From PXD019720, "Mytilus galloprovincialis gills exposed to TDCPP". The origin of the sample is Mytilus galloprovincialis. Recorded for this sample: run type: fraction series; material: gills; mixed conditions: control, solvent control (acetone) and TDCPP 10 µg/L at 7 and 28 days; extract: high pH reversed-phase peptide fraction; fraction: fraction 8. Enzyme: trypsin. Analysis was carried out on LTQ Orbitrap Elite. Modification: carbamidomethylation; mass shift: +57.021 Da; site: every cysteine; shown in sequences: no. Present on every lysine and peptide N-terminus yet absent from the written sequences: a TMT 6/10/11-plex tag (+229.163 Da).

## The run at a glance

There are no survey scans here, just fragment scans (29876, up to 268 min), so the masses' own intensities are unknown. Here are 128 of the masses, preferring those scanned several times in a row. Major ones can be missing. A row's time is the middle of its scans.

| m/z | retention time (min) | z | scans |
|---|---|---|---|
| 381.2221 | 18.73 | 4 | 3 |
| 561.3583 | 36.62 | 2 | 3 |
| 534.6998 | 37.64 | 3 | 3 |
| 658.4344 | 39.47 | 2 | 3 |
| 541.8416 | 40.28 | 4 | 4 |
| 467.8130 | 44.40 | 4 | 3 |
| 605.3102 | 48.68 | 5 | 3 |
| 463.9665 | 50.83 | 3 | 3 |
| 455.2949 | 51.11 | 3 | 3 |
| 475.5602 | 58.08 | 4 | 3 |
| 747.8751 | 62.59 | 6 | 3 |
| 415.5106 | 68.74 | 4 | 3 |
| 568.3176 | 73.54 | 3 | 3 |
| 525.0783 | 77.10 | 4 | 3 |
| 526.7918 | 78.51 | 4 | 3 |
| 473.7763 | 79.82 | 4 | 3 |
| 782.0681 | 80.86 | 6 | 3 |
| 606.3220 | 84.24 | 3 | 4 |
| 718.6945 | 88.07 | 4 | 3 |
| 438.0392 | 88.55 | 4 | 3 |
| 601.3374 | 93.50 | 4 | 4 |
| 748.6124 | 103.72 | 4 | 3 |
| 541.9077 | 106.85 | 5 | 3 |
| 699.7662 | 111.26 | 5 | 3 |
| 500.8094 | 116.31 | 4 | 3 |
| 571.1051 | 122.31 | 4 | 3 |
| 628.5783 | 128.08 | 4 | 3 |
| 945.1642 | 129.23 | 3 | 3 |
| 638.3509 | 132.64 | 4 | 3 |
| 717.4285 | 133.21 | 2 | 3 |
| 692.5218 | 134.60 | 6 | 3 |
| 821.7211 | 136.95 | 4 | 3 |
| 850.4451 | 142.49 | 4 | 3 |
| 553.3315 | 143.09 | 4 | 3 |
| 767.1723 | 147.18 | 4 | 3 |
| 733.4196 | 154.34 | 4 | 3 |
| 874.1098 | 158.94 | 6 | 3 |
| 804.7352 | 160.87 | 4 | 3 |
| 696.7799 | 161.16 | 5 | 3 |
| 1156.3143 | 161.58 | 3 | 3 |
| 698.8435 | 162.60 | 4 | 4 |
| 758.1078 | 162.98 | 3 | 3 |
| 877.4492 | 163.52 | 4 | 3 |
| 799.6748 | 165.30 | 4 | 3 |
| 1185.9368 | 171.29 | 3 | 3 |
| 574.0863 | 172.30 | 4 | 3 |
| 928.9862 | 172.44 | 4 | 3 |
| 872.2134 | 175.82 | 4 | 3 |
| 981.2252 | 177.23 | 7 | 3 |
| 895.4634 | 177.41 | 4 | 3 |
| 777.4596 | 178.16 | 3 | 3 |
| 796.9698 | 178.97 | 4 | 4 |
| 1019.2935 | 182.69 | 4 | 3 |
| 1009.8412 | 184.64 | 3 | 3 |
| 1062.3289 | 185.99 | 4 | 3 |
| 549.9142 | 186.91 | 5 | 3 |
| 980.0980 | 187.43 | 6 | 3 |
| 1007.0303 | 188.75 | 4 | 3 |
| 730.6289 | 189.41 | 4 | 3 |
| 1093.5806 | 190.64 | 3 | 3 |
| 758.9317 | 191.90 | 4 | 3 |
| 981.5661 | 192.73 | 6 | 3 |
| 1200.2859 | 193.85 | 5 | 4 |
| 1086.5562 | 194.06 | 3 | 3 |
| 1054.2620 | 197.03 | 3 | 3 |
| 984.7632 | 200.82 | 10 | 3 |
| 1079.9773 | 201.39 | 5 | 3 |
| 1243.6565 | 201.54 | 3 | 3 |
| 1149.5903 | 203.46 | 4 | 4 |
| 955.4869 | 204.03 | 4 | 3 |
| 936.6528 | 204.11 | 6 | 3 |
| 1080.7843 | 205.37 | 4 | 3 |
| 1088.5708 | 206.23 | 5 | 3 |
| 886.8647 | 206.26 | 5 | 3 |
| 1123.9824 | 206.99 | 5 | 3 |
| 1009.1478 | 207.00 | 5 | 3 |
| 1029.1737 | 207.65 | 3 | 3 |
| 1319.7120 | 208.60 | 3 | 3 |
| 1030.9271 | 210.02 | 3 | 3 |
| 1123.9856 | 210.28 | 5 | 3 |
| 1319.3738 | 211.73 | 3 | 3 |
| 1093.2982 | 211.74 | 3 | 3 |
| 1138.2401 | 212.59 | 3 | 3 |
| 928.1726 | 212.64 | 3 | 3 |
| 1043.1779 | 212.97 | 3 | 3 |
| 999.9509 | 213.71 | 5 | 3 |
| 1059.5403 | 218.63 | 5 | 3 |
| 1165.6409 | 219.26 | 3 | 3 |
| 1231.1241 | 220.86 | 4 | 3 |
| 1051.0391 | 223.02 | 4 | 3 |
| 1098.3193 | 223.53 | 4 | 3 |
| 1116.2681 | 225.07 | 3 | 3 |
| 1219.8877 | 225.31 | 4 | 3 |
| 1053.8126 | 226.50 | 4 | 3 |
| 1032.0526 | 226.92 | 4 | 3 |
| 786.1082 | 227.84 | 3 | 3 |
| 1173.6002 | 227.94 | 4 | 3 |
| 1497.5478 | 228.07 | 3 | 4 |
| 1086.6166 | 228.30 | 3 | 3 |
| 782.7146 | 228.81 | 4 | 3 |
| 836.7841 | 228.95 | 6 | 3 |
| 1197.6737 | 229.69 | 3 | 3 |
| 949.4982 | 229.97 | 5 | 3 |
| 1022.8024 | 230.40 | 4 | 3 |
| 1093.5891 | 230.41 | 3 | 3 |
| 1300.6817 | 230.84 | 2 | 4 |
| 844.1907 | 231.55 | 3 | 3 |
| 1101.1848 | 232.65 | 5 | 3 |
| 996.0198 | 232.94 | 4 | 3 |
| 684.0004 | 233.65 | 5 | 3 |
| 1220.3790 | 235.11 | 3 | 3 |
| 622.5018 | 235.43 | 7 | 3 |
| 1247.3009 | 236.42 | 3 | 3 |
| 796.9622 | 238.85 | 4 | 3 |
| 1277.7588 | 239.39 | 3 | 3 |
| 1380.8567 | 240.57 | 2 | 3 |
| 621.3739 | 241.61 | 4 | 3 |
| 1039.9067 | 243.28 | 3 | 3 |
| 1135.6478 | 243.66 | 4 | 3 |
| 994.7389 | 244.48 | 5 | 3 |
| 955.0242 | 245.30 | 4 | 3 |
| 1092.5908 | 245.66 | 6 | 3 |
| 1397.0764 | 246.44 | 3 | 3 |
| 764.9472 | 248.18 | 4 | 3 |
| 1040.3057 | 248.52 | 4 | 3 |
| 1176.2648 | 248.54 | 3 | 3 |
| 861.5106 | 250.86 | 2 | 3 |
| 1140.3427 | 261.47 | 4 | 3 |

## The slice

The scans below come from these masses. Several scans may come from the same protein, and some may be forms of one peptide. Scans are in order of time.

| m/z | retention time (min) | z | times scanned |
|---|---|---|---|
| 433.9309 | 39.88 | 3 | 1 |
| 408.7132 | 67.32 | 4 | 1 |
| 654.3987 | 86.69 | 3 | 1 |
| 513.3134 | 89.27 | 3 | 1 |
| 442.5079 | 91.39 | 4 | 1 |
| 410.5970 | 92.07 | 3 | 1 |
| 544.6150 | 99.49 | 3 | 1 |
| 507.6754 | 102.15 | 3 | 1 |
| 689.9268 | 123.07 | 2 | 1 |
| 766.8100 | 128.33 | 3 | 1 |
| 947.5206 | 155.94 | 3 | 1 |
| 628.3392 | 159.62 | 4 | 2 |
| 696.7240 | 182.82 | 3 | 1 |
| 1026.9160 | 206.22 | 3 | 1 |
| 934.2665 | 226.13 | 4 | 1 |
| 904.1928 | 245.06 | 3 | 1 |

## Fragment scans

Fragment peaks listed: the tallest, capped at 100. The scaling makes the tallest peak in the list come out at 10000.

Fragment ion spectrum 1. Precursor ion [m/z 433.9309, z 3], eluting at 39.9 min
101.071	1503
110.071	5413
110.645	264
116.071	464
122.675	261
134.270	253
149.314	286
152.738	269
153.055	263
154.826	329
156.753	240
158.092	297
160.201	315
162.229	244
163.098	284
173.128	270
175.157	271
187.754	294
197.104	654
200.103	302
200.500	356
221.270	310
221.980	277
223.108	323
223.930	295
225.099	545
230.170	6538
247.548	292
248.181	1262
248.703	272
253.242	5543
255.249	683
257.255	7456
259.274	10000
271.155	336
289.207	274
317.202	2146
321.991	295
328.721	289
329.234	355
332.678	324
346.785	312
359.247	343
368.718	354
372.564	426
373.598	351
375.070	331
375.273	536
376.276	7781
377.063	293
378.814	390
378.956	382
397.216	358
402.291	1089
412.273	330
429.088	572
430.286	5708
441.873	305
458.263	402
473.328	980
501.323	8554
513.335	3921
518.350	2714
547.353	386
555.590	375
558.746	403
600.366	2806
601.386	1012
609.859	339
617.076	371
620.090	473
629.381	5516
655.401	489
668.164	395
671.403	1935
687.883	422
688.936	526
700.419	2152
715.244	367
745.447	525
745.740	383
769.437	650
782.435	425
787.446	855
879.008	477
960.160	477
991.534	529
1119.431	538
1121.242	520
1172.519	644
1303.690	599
Candidate peptides:
#1 SIAQASHK (0.99)
From: 26S proteasome regulatory subunit N6 (MGAL_10B067305, A0A8B6CCJ8)
Identified fragments:
y1 +K	376.276
y2 +H	513.335
y3 +S	600.366
y4 +A	671.403
b1 +S	317.202
b2 +I	430.286
b3 +A	501.323
b4 +Q	629.381
b5 +A	700.419
b6 +S	787.446
y1-17	359.247
y5-17	782.435
b2-18	412.273
b6-18	769.437
a1	289.207
a2	402.291
a3	473.328
a4	601.386
int(SH-28)	197.104
int(AQ)	200.103
int(SH)	225.099
imm(Q)	101.071
imm(H)	110.071
intact tag	230.170

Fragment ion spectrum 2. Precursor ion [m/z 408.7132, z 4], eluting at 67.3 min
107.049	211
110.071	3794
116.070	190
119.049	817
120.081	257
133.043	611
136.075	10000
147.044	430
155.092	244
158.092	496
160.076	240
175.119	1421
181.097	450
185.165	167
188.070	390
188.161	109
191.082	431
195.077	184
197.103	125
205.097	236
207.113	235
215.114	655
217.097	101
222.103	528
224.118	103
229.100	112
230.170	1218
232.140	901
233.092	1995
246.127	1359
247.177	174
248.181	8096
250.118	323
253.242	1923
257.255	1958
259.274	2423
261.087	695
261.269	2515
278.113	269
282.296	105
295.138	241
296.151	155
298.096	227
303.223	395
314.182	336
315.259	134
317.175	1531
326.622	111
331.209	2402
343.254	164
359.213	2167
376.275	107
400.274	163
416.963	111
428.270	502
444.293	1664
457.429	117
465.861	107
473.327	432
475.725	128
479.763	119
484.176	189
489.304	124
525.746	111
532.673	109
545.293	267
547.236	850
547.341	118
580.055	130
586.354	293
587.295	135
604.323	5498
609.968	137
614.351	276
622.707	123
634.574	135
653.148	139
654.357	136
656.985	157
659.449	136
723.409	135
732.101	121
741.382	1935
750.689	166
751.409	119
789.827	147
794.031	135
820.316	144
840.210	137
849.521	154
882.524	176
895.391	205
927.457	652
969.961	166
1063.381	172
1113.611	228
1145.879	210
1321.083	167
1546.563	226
Candidate peptides:
#1 YNPTWHCIVGR (0.99)
From: Dynein light chain (MGAL_10B051004, A0A8B6HJF0)
Identified fragments:
y1 +R	175.119
y2 +G	232.140
y3 +V	331.209
y4 +I	444.293
y6 +HC	741.382
y7 +W	927.457
b3 +YNP	604.323
y1-17	158.092
y2-17	215.114
y3-17	314.182
int(HC)	298.096
int(WHC)	484.176
imm(H)	110.071
imm(C(cam))	133.043
imm(Y)	136.075
intact tag	230.170

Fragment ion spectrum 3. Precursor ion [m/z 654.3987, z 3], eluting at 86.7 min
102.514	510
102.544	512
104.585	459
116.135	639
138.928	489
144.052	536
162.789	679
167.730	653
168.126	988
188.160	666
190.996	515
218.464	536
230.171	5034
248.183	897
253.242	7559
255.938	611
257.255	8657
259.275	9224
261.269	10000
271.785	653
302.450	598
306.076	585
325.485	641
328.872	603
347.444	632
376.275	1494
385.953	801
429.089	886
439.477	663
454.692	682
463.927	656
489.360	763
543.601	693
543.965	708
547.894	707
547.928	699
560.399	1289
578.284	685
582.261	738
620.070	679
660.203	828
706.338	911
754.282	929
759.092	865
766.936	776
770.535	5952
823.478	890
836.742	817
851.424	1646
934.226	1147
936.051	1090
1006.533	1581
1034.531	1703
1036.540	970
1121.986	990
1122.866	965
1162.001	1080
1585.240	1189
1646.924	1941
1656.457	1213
Candidate peptides:
#1 TSCQAGKPLALK (0.90)
From: Ran GTPase-activating protein 1 (MGAL_10B027878, A0A8B6EDH4)
Identified fragments:
y1 +K	376.275
y2 +L	489.360
y3 +A	560.399
y5 +PL	770.535
b3 +TSC	578.284
b4 +Q	706.338
intact tag	230.171

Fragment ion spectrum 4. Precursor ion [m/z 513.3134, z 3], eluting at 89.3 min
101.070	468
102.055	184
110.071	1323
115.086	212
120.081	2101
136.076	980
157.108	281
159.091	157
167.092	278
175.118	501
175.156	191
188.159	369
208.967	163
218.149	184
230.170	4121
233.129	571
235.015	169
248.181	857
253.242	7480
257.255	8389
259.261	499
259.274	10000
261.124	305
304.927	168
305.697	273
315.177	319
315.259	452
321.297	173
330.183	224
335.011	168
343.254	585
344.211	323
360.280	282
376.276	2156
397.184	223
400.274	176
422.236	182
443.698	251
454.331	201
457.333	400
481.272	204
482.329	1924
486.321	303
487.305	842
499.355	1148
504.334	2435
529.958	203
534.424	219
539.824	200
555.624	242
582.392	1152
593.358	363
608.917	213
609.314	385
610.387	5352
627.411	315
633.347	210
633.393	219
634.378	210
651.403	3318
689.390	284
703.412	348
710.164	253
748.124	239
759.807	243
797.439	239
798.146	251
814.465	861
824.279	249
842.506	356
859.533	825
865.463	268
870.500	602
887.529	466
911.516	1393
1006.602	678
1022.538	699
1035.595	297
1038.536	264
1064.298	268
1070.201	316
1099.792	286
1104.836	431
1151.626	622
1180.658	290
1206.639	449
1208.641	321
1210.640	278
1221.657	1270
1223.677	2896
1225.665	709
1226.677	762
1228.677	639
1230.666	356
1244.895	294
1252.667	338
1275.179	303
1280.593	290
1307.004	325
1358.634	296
Candidate peptides:
#1 LRQPYFQK (0.99)
From: Template-activating factor I (MGAL_10B048940, A0A8B6HGW7)
Identified fragments:
y1 +K	376.276
y2 +Q	504.334
y3 +F	651.403
y4 +Y	814.465
y5 +P	911.516
b1 +L	343.254
b2 +R	499.355
b3 +Q	627.411
b5 +PY	887.529
y2-18	486.321
y2-17	487.305
y3-18	633.393
y3-17	634.378
y4-17	797.439
b2-17	482.329
b3-17	610.387
b3-17(2+)	305.697
b5-17	870.500
a1	315.259
a5	859.533
imm(Q)	101.070
imm(F)	120.081
imm(Y)	136.076
intact tag	230.170

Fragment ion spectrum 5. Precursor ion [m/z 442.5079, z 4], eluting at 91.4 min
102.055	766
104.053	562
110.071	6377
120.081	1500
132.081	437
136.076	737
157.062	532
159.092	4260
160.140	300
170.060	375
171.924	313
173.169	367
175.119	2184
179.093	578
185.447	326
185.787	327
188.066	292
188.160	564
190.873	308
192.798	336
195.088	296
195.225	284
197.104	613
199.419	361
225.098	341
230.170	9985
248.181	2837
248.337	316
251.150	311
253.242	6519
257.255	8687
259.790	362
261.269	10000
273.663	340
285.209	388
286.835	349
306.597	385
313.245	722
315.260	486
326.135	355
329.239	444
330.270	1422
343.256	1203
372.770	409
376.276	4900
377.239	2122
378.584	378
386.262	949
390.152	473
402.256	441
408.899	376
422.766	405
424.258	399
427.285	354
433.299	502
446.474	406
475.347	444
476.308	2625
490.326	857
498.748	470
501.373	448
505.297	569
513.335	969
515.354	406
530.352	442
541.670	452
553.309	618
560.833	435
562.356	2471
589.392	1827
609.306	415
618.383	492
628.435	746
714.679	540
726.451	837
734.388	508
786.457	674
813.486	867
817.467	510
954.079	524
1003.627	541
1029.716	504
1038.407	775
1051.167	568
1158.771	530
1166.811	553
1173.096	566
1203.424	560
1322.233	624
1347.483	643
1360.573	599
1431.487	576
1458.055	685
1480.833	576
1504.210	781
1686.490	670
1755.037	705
Candidate peptides:
#1 FVIHSHGPTWK (0.99)
From: Histone H2A (MGAL_10B002524, A0A8B6DKU4)
Identified fragments:
y1 +K	376.276
y2 +W	562.356
b1 +F	377.239
b2 +V	476.308
b3 +I	589.392
b4 +H	726.451
b5 +S	813.486
imm(H)	110.071
imm(F)	120.081
imm(W)	159.092
intact tag	230.170

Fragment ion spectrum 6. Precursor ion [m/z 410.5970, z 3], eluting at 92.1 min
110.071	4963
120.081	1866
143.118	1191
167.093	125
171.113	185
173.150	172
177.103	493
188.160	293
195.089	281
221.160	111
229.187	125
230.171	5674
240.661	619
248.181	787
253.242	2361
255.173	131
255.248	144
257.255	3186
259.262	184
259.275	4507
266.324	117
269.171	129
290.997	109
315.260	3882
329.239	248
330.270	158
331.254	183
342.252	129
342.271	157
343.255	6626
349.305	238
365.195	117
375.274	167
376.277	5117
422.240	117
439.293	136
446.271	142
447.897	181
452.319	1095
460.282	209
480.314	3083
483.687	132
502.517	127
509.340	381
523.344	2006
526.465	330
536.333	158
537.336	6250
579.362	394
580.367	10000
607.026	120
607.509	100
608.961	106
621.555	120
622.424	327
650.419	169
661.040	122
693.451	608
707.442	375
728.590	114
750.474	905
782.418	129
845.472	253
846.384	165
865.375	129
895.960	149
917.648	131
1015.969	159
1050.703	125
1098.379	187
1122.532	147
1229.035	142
Candidate peptides:
#1 IHGIGFK (0.99)
From: Large ribosomal subunit protein eL31 (MGAL_10B053997, A0A8B6G8H6)
Identified fragments:
y1 +K	376.277
y2 +F	523.344
y3 +G	580.367
y4 +I	693.451
y5 +G	750.474
b1 +I	343.255
b2 +H	480.314
b2(2+)	240.661
b3 +G	537.336
b3(2+)	269.171
b4 +I	650.419
b5 +G	707.442
a1	315.260
a2	452.319
a3	509.340
a4	622.424
int(GI-28)	143.118
int(HG-28)	167.093
int(GI)	171.113
int(HG)	195.089
int(HGIG)	365.195
imm(H)	110.071
imm(F)	120.081
intact tag	230.171

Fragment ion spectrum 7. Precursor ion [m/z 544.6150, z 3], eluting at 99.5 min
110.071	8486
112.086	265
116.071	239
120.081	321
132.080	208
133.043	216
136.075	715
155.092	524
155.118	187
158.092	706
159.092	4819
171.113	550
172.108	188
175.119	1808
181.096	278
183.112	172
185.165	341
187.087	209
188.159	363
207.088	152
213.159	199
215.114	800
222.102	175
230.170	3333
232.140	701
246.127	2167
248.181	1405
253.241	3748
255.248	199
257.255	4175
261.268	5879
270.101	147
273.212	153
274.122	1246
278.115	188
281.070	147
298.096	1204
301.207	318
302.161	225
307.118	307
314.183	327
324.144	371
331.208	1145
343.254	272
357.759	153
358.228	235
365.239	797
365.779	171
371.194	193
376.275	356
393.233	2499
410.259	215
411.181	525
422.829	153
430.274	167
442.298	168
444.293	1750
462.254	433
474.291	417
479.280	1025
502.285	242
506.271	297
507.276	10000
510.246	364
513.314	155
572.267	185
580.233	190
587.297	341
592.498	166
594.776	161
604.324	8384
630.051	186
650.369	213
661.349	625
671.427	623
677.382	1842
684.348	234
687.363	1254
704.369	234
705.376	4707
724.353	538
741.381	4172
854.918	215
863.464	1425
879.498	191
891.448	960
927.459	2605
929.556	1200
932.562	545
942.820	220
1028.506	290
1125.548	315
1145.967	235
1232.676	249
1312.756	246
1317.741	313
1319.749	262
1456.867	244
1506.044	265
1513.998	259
Same neutral mass as scan 2, at another charge, but 32 min later. Recurring here: scan 2's b3, y1, y2, y3, y4, y6 and y7.
Candidate peptides:
#1 YNPTWHCIVGR (0.99)
From: Dynein light chain (MGAL_10B051004, A0A8B6HJF0)
Identified fragments:
y1 +R	175.119
y2 +G	232.140
y3 +V	331.208
y4 +I	444.293
y6 +HC	741.381
y6(2+)	371.194
y7 +W	927.459
b1 +Y	393.233
b2 +N	507.276
b3 +P	604.324
b4 +T	705.376
b5 +W	891.448
b6 +H	1028.506
b7(2+) +C	594.776
y1-17	158.092
y2-17	215.114
y3-17	314.183
y6-17	724.353
b3-17	587.297
b4-18	687.363
a1	365.239
a2	479.280
a4	677.382
a5	863.464
int(IV-28)	185.165
int(IV)	213.159
int(CI-28)	246.127
int(HC-28)	270.101
int(CI)	274.122
int(HC)	298.096
int(WH)	324.144
int(HCI)	411.181
int(HCIV)	510.246
imm(H)	110.071
imm(R-17)	112.086
imm(C(cam))	133.043
imm(Y)	136.075
imm(W)	159.092
intact tag	230.170

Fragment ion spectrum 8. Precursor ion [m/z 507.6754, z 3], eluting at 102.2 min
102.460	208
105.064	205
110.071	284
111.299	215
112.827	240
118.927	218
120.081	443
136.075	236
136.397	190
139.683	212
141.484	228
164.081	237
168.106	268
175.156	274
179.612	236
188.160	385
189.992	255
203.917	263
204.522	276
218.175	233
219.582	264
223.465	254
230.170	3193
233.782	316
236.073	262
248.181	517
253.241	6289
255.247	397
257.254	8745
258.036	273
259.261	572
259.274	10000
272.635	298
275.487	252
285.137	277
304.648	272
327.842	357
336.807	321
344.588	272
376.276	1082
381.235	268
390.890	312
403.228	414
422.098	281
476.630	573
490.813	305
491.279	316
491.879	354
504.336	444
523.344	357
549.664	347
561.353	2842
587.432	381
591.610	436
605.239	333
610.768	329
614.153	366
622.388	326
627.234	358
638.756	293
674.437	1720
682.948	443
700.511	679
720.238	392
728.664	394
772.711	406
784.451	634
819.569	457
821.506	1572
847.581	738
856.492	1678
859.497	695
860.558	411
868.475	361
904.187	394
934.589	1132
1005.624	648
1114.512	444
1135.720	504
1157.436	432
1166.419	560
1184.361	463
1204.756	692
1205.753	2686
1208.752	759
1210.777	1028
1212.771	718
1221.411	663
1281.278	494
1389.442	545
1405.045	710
Candidate peptides:
#1 KLFLGQK (0.95)
From: Histone H2A (MGAL_10B002524, A0A8B6DKU4)
Identified fragments:
y1 +K	376.276
y2 +Q	504.336
y3 +G	561.353
y4 +L	674.437
y5 +F	821.506
y6 +L	934.589
b1 +K	587.432
b2 +L	700.511
b3 +F	847.581
imm(F)	120.081
intact tag	230.170

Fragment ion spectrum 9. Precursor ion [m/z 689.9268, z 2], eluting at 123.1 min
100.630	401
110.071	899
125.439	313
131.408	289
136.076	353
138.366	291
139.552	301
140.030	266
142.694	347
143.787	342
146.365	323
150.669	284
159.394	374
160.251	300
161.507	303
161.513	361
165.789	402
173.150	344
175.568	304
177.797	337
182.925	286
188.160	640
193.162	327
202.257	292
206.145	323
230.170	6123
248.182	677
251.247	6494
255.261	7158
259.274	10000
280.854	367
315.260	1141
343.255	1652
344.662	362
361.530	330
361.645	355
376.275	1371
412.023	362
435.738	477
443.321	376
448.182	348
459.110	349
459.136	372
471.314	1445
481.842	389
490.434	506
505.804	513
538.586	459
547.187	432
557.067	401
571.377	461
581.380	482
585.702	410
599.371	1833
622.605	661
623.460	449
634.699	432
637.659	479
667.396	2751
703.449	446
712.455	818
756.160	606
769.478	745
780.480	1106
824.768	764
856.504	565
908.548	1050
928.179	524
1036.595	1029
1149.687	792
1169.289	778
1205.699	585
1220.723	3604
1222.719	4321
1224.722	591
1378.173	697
Candidate peptides:
#1 LQQIGSFK (0.99)
From: Doublecortin domain-containing protein (MGAL_10B034924, A0A8B6HHC7)
Identified fragments:
y1 +K	376.275
y4 +GSF	667.396
y5 +I	780.480
y6 +Q	908.548
y7 +Q	1036.595
b1 +L	343.255
b2 +Q	471.314
b3 +Q	599.371
b4 +I	712.455
b5 +G	769.478
b6 +S	856.504
a1	315.260
a2	443.321
a3	571.377
intact tag	230.170

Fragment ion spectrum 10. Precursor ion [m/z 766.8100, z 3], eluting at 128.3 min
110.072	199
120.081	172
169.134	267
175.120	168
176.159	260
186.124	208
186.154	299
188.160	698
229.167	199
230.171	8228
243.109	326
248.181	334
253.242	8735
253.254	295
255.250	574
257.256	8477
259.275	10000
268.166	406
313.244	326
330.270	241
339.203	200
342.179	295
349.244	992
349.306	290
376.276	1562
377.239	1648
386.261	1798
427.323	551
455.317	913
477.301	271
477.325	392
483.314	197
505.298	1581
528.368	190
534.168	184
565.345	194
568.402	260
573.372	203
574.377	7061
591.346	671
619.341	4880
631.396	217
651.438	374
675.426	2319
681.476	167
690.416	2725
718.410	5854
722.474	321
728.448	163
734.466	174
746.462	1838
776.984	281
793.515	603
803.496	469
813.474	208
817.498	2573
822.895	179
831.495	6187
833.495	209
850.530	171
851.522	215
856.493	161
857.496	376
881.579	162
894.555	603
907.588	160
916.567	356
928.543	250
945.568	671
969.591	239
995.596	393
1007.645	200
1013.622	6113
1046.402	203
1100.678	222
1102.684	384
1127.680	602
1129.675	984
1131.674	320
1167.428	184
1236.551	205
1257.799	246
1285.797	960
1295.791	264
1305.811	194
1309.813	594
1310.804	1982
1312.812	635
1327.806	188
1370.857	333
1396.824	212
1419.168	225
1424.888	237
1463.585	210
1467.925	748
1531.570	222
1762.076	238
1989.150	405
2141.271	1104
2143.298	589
Candidate peptides:
#1 FQNVLPKPVAATPTK (0.99)
From: Histone H2A (MGAL_10B002524, A0A8B6DKU4)
Identified fragments:
y1 +K	376.276
y2 +T	477.325
y3 +P	574.377
y4 +T	675.426
y5 +A	746.462
y6 +A	817.498
y7 +V	916.567
y8 +P	1013.622
y10 +PK	1467.925
y10(2+)	734.466
b1 +F	377.239
b2 +Q	505.298
b3 +N	619.341
b4 +V	718.410
b5 +L	831.495
b6 +P	928.543
b7 +K	1285.797
b10(2+) +PVA	776.984
y5-18	728.448
b5-18	813.474
b11-18(2+)	803.496
a1	349.244
a2	477.301
a3	591.346
a4	690.416
int(QN)	243.109
int(PVA)	268.166
int(PVAA)	339.203
int(QNV)	342.179
int(PK-28)	427.323
int(PK)	455.317
int(LPK)	568.402
int(PKPV)	651.438
int(PKPVA)	722.474
int(PKPVAA)	793.515
imm(F)	120.081
intact tag	230.171

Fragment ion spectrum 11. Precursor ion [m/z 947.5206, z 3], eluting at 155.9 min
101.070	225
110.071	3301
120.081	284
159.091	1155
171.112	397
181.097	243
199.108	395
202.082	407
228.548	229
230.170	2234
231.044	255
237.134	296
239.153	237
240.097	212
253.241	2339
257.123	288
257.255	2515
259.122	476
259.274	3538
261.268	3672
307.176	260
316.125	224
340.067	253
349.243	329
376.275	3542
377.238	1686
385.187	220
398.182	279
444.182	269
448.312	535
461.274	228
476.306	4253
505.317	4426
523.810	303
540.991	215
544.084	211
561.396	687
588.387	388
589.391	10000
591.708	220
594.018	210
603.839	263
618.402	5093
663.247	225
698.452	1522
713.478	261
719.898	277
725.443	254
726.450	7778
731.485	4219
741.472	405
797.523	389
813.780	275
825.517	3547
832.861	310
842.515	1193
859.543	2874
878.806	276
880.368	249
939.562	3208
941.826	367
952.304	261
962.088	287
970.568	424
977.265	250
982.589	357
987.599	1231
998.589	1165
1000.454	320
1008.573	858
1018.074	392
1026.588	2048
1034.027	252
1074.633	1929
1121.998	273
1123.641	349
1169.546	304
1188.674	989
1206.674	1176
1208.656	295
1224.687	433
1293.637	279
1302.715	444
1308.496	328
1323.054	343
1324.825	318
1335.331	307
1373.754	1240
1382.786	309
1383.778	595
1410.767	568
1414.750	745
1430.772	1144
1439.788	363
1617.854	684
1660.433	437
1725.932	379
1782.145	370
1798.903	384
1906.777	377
Candidate peptides:
#1 FVIHVNSPTWGANNSQQLLEK (0.99)
From: a variant or close relative of Histone H2A (MGAL_10B002524, A0A8B6DKU4)
Identified fragments:
y1 +K	376.275
y2 +E	505.317
y3 +L	618.402
y4 +L	731.485
y5 +Q	859.543
y6 +Q	987.599
y7 +S	1074.633
y8 +N	1188.674
y9 +N	1302.715
y10 +A	1373.754
y11 +G	1430.772
b1 +F	377.238
b2 +V	476.306
b3 +I	589.391
b4 +H	726.450
b5 +V	825.517
b6 +N	939.562
b7 +S	1026.588
b8 +P	1123.641
b9 +T	1224.687
b10 +W	1410.767
y4-18	713.478
y5-17	842.515
y6-17	970.568
b6-18(2+)	461.274
b7-18	1008.573
b9-18	1206.674
b9-18(2+)	603.839
a1	349.243
a2	448.312
a3	561.396
a4	698.452
a5	797.523
a7	998.589
int(PT-28)	171.112
int(PT-18)	181.097
int(PT)	199.108
int(NS)	202.082
int(HV)	237.134
int(QQ)	257.123
int(NNS)	316.125
int(PTW)	385.187
int(NNSQ)	444.182
imm(Q)	101.070
imm(H)	110.071
imm(F)	120.081
imm(W)	159.091
intact tag	230.170

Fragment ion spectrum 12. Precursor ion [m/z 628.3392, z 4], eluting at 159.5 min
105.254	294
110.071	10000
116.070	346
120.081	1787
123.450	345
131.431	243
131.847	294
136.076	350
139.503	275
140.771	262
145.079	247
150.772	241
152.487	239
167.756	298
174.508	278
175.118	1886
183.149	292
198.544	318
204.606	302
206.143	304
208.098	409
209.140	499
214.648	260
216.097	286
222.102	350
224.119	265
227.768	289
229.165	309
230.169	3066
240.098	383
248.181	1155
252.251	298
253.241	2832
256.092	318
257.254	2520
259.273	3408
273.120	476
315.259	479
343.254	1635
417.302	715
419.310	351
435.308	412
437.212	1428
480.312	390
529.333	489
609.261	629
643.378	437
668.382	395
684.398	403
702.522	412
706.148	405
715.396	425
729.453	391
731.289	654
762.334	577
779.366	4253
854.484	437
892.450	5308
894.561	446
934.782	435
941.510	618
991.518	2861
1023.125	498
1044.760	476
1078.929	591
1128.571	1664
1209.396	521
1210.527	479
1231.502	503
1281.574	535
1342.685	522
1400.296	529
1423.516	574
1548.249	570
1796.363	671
Candidate peptides:
#1 IWHSTSLNTLHVIGIGDFDR (0.99)
From: Echinoderm microtubule-associated protein-like 1/2 (MGAL_10B062815, A0A8B6GYV7)
Identified fragments:
y1 +R	175.118
y3 +FD	437.212
y5 +GD	609.261
y7 +GI	779.366
y8 +I	892.450
y9 +V	991.518
y10 +H	1128.571
b1 +I	343.254
b2 +W	529.333
b6	941.510
y2-17	273.120
y7-17	762.334
a1	315.259
int(NT)	216.097
imm(H)	110.071
imm(F)	120.081
intact tag	230.169

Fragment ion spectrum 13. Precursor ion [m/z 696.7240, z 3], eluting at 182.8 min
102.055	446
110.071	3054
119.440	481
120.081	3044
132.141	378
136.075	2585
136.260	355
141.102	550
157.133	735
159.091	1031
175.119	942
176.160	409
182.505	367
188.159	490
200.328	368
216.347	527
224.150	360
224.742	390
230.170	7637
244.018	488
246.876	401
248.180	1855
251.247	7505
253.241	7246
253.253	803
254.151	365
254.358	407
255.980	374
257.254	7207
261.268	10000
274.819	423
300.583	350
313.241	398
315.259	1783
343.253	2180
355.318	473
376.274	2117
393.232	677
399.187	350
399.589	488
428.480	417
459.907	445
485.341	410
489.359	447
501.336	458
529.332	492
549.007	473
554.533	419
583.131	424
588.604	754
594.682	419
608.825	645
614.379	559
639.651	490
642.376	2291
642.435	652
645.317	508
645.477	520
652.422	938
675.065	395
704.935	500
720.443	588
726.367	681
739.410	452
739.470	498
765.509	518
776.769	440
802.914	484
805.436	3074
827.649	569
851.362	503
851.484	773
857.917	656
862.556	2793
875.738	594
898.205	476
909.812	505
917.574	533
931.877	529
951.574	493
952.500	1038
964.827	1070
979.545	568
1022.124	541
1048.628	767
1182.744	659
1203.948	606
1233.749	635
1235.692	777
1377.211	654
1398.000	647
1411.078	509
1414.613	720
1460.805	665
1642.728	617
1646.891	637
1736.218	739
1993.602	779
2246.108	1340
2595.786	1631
Candidate peptides:
#1 AINNYFVSVMGSSIK (0.80)
#2 something else (0.20)
From: Histone H2A (MGAL_10B002524, A0A8B6DKU4), if the peptide is right
Identified fragments:
y1 +K	376.274
y2 +I	489.359
y5 +GSS	720.443
y6 +M	851.484
b4	642.376
b5 +Y	805.436
b6 +F	952.500
a4	614.379
imm(F)	120.081
imm(Y)	136.075
intact tag	230.170

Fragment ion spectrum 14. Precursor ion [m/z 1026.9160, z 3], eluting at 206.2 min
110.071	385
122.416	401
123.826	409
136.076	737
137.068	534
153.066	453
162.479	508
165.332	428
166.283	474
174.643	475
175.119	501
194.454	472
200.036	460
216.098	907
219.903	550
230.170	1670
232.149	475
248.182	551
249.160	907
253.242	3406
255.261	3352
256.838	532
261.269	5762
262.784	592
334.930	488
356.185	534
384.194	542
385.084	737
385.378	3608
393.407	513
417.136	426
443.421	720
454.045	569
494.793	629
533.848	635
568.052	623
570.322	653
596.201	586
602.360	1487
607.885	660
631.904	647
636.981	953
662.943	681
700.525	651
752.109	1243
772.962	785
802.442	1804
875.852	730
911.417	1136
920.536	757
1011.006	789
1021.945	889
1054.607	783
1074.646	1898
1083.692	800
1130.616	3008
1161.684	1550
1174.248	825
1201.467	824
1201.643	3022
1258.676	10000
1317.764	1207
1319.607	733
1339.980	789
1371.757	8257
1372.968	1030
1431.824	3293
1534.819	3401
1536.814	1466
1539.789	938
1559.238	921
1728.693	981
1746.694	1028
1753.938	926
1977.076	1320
Candidate peptides:
#1 KLTGSESVGNIYLGASQIAESLLNR (0.99)
From: Receptor ligand binding region domain-containing protein (MGAL_10B066562, A0A8B6ECP3)
Identified fragments:
y1 +R	175.119
y5	602.360
y7 +AE	802.442
y10 +SQI	1130.616
y11 +A	1201.643
y12 +G	1258.676
y13 +L	1371.757
y14 +Y	1534.819
b6	1074.646
b7 +S	1161.684
b9 +VG	1317.764
b10 +N	1431.824
b11(2+) +I	772.962
int(SQ)	216.098
imm(Y)	136.076
intact tag	230.170

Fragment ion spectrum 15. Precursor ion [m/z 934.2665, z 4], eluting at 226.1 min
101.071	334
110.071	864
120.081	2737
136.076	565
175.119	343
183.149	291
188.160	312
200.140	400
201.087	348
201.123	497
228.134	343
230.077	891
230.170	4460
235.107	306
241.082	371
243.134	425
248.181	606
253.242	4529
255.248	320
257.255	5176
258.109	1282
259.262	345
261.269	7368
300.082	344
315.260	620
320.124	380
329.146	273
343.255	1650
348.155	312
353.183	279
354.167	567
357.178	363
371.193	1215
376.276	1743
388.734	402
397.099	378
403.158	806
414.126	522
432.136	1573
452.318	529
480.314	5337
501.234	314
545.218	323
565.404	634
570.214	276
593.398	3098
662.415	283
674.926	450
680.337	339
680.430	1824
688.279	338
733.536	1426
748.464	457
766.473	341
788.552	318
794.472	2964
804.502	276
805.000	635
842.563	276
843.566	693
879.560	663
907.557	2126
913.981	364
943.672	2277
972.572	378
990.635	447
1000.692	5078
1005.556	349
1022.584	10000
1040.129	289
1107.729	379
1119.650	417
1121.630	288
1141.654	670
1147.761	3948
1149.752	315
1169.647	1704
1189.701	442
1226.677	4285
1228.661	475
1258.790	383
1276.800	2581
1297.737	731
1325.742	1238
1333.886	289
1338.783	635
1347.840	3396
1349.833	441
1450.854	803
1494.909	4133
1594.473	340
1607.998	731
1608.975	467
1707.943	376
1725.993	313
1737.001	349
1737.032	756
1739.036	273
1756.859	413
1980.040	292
Candidate peptides:
#1 LHISNLDFGVNDSDIQELFAEFGPLKK (0.99)
From: THO complex subunit 4 (MGAL_10B069846, A0A8B6CH34)
Identified fragments:
y1 +K	376.276
y2 +K	733.536
y4 +PL	943.672
y5 +G	1000.692
y6 +F	1147.761
y7 +E	1276.800
y8 +A	1347.840
y9 +F	1494.909
y10 +L	1607.998
y10(2+)	804.502
y11 +E	1737.032
b1 +L	343.255
b2 +H	480.314
b3 +I	593.398
b4 +S	680.430
b5 +N	794.472
b6 +L	907.557
b7 +D	1022.584
b8 +F	1169.647
b9 +G	1226.677
b10 +V	1325.742
b14	1756.859
y7-18	1258.790
b4-18	662.415
b5-18(2+)	388.734
b7-17	1005.556
a1	315.260
a2	452.318
a3	565.404
a5	766.473
a6	879.560
a8	1141.654
int(NL-28)	200.140
int(AE)	201.087
int(IS)	201.123
int(NL)	228.134
int(ND)	230.077
int(EL)	243.134
int(QE)	258.109
int(DFG)	320.124
int(VND)	329.146
int(FAE)	348.155
int(IQE-18)	353.183
int(DIQ)	357.178
int(IQE)	371.193
int(NDSD)	432.136
imm(Q)	101.071
imm(H)	110.071
imm(F)	120.081
intact tag	230.170

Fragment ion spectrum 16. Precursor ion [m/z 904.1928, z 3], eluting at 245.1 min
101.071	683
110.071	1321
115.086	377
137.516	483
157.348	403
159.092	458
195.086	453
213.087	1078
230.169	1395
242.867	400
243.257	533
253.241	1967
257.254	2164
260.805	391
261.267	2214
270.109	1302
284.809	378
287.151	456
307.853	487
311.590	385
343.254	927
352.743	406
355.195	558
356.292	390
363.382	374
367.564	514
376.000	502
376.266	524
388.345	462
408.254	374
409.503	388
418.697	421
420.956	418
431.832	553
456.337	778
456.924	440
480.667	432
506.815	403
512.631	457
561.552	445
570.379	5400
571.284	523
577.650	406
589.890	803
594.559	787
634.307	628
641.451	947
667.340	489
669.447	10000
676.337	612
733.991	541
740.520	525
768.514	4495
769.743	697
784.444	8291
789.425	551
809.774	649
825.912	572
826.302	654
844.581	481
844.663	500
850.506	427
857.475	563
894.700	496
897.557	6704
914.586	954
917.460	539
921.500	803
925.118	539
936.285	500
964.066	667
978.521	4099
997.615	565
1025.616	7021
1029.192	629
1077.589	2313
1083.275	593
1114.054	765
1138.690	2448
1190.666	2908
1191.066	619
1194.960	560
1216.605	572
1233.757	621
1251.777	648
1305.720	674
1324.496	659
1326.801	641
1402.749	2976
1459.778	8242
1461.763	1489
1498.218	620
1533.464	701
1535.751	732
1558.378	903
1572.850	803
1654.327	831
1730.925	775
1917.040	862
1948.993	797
Candidate peptides:
#1 LLNVVEQLIGPDIVGHPVWNLR (0.99)
From: Uncharacterized protein (MGAL_10B005155, A0A8B6FN63)
Identified fragments:
y6	784.444
y7 +H	921.500
y8 +G	978.521
y9 +V	1077.589
y10 +I	1190.666
y12 +PD	1402.749
y13 +G	1459.778
y14 +I	1572.850
b1 +L	343.254
b2 +L	456.337
b3 +N	570.379
b4 +V	669.447
b5 +V	768.514
b6 +E	897.557
b7 +Q	1025.616
b8 +L	1138.690
b9 +I	1251.777
b16(2+)	964.066
b9-18	1233.757
a4	641.451
a5	740.520
a7	997.615
int(GH)	195.086
int(PD)	213.087
int(GPD)	270.109
imm(Q)	101.071
imm(H)	110.071
imm(W)	159.092
intact tag	230.169

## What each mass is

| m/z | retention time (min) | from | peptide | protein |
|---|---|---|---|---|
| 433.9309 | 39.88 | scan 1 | SIAQASHK | 26S proteasome regulatory subunit N6 (A0A8B6CCJ8) |
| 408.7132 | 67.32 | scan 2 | YNPTWHCIVGR | Dynein light chain (A0A8B6HJF0) |
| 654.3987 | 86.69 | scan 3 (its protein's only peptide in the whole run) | TSCQAGKPLALK | Ran GTPase-activating protein 1 (A0A8B6EDH4) (rests on one peptide) |
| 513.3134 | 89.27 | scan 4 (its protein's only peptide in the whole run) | LRQPYFQK | Template-activating factor I (A0A8B6HGW7) (rests on one peptide) |
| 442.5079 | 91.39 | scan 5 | FVIHSHGPTWK | Histone H2A (A0A8B6DKU4) |
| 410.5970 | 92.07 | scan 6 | IHGIGFK | Large ribosomal subunit protein eL31 (A0A8B6G8H6) |
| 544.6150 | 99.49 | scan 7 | YNPTWHCIVGR | Dynein light chain (A0A8B6HJF0) |
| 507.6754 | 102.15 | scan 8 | KLFLGQK | Histone H2A (A0A8B6DKU4) |
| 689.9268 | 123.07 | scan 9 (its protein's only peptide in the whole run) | LQQIGSFK | Doublecortin domain-containing protein (A0A8B6HHC7) (rests on one peptide) |
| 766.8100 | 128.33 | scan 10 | FQNVLPKPVAATPTK | Histone H2A (A0A8B6DKU4) |
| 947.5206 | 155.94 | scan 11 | FVIHVNSPTWGANNSQQLLEK | a variant or close relative of Histone H2A (A0A8B6DKU4) |
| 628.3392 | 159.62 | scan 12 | IWHSTSLNTLHVIGIGDFDR | Echinoderm microtubule-associated protein-like 1/2 (A0A8B6GYV7) |
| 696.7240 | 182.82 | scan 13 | AINNYFVSVMGSSIK (uncertain) | Histone H2A (A0A8B6DKU4), if the peptide is right |
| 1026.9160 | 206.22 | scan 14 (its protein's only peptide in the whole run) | KLTGSESVGNIYLGASQIAESLLNR | Receptor ligand binding region domain-containing protein (A0A8B6ECP3) (rests on one peptide) |
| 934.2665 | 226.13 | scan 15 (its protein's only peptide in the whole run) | LHISNLDFGVNDSDIQELFAEFGPLKK | THO complex subunit 4 (A0A8B6CH34) (rests on one peptide) |
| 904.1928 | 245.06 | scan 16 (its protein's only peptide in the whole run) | LLNVVEQLIGPDIVGHPVWNLR | Uncharacterized protein (A0A8B6FN63) (rests on one peptide) |

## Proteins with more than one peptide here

- Scans 5, 8, 10 and 11: 4 peptides of Histone H2A (MGAL_10B002524, A0A8B6DKU4) or of its close relatives. Scan 13 may belong here too.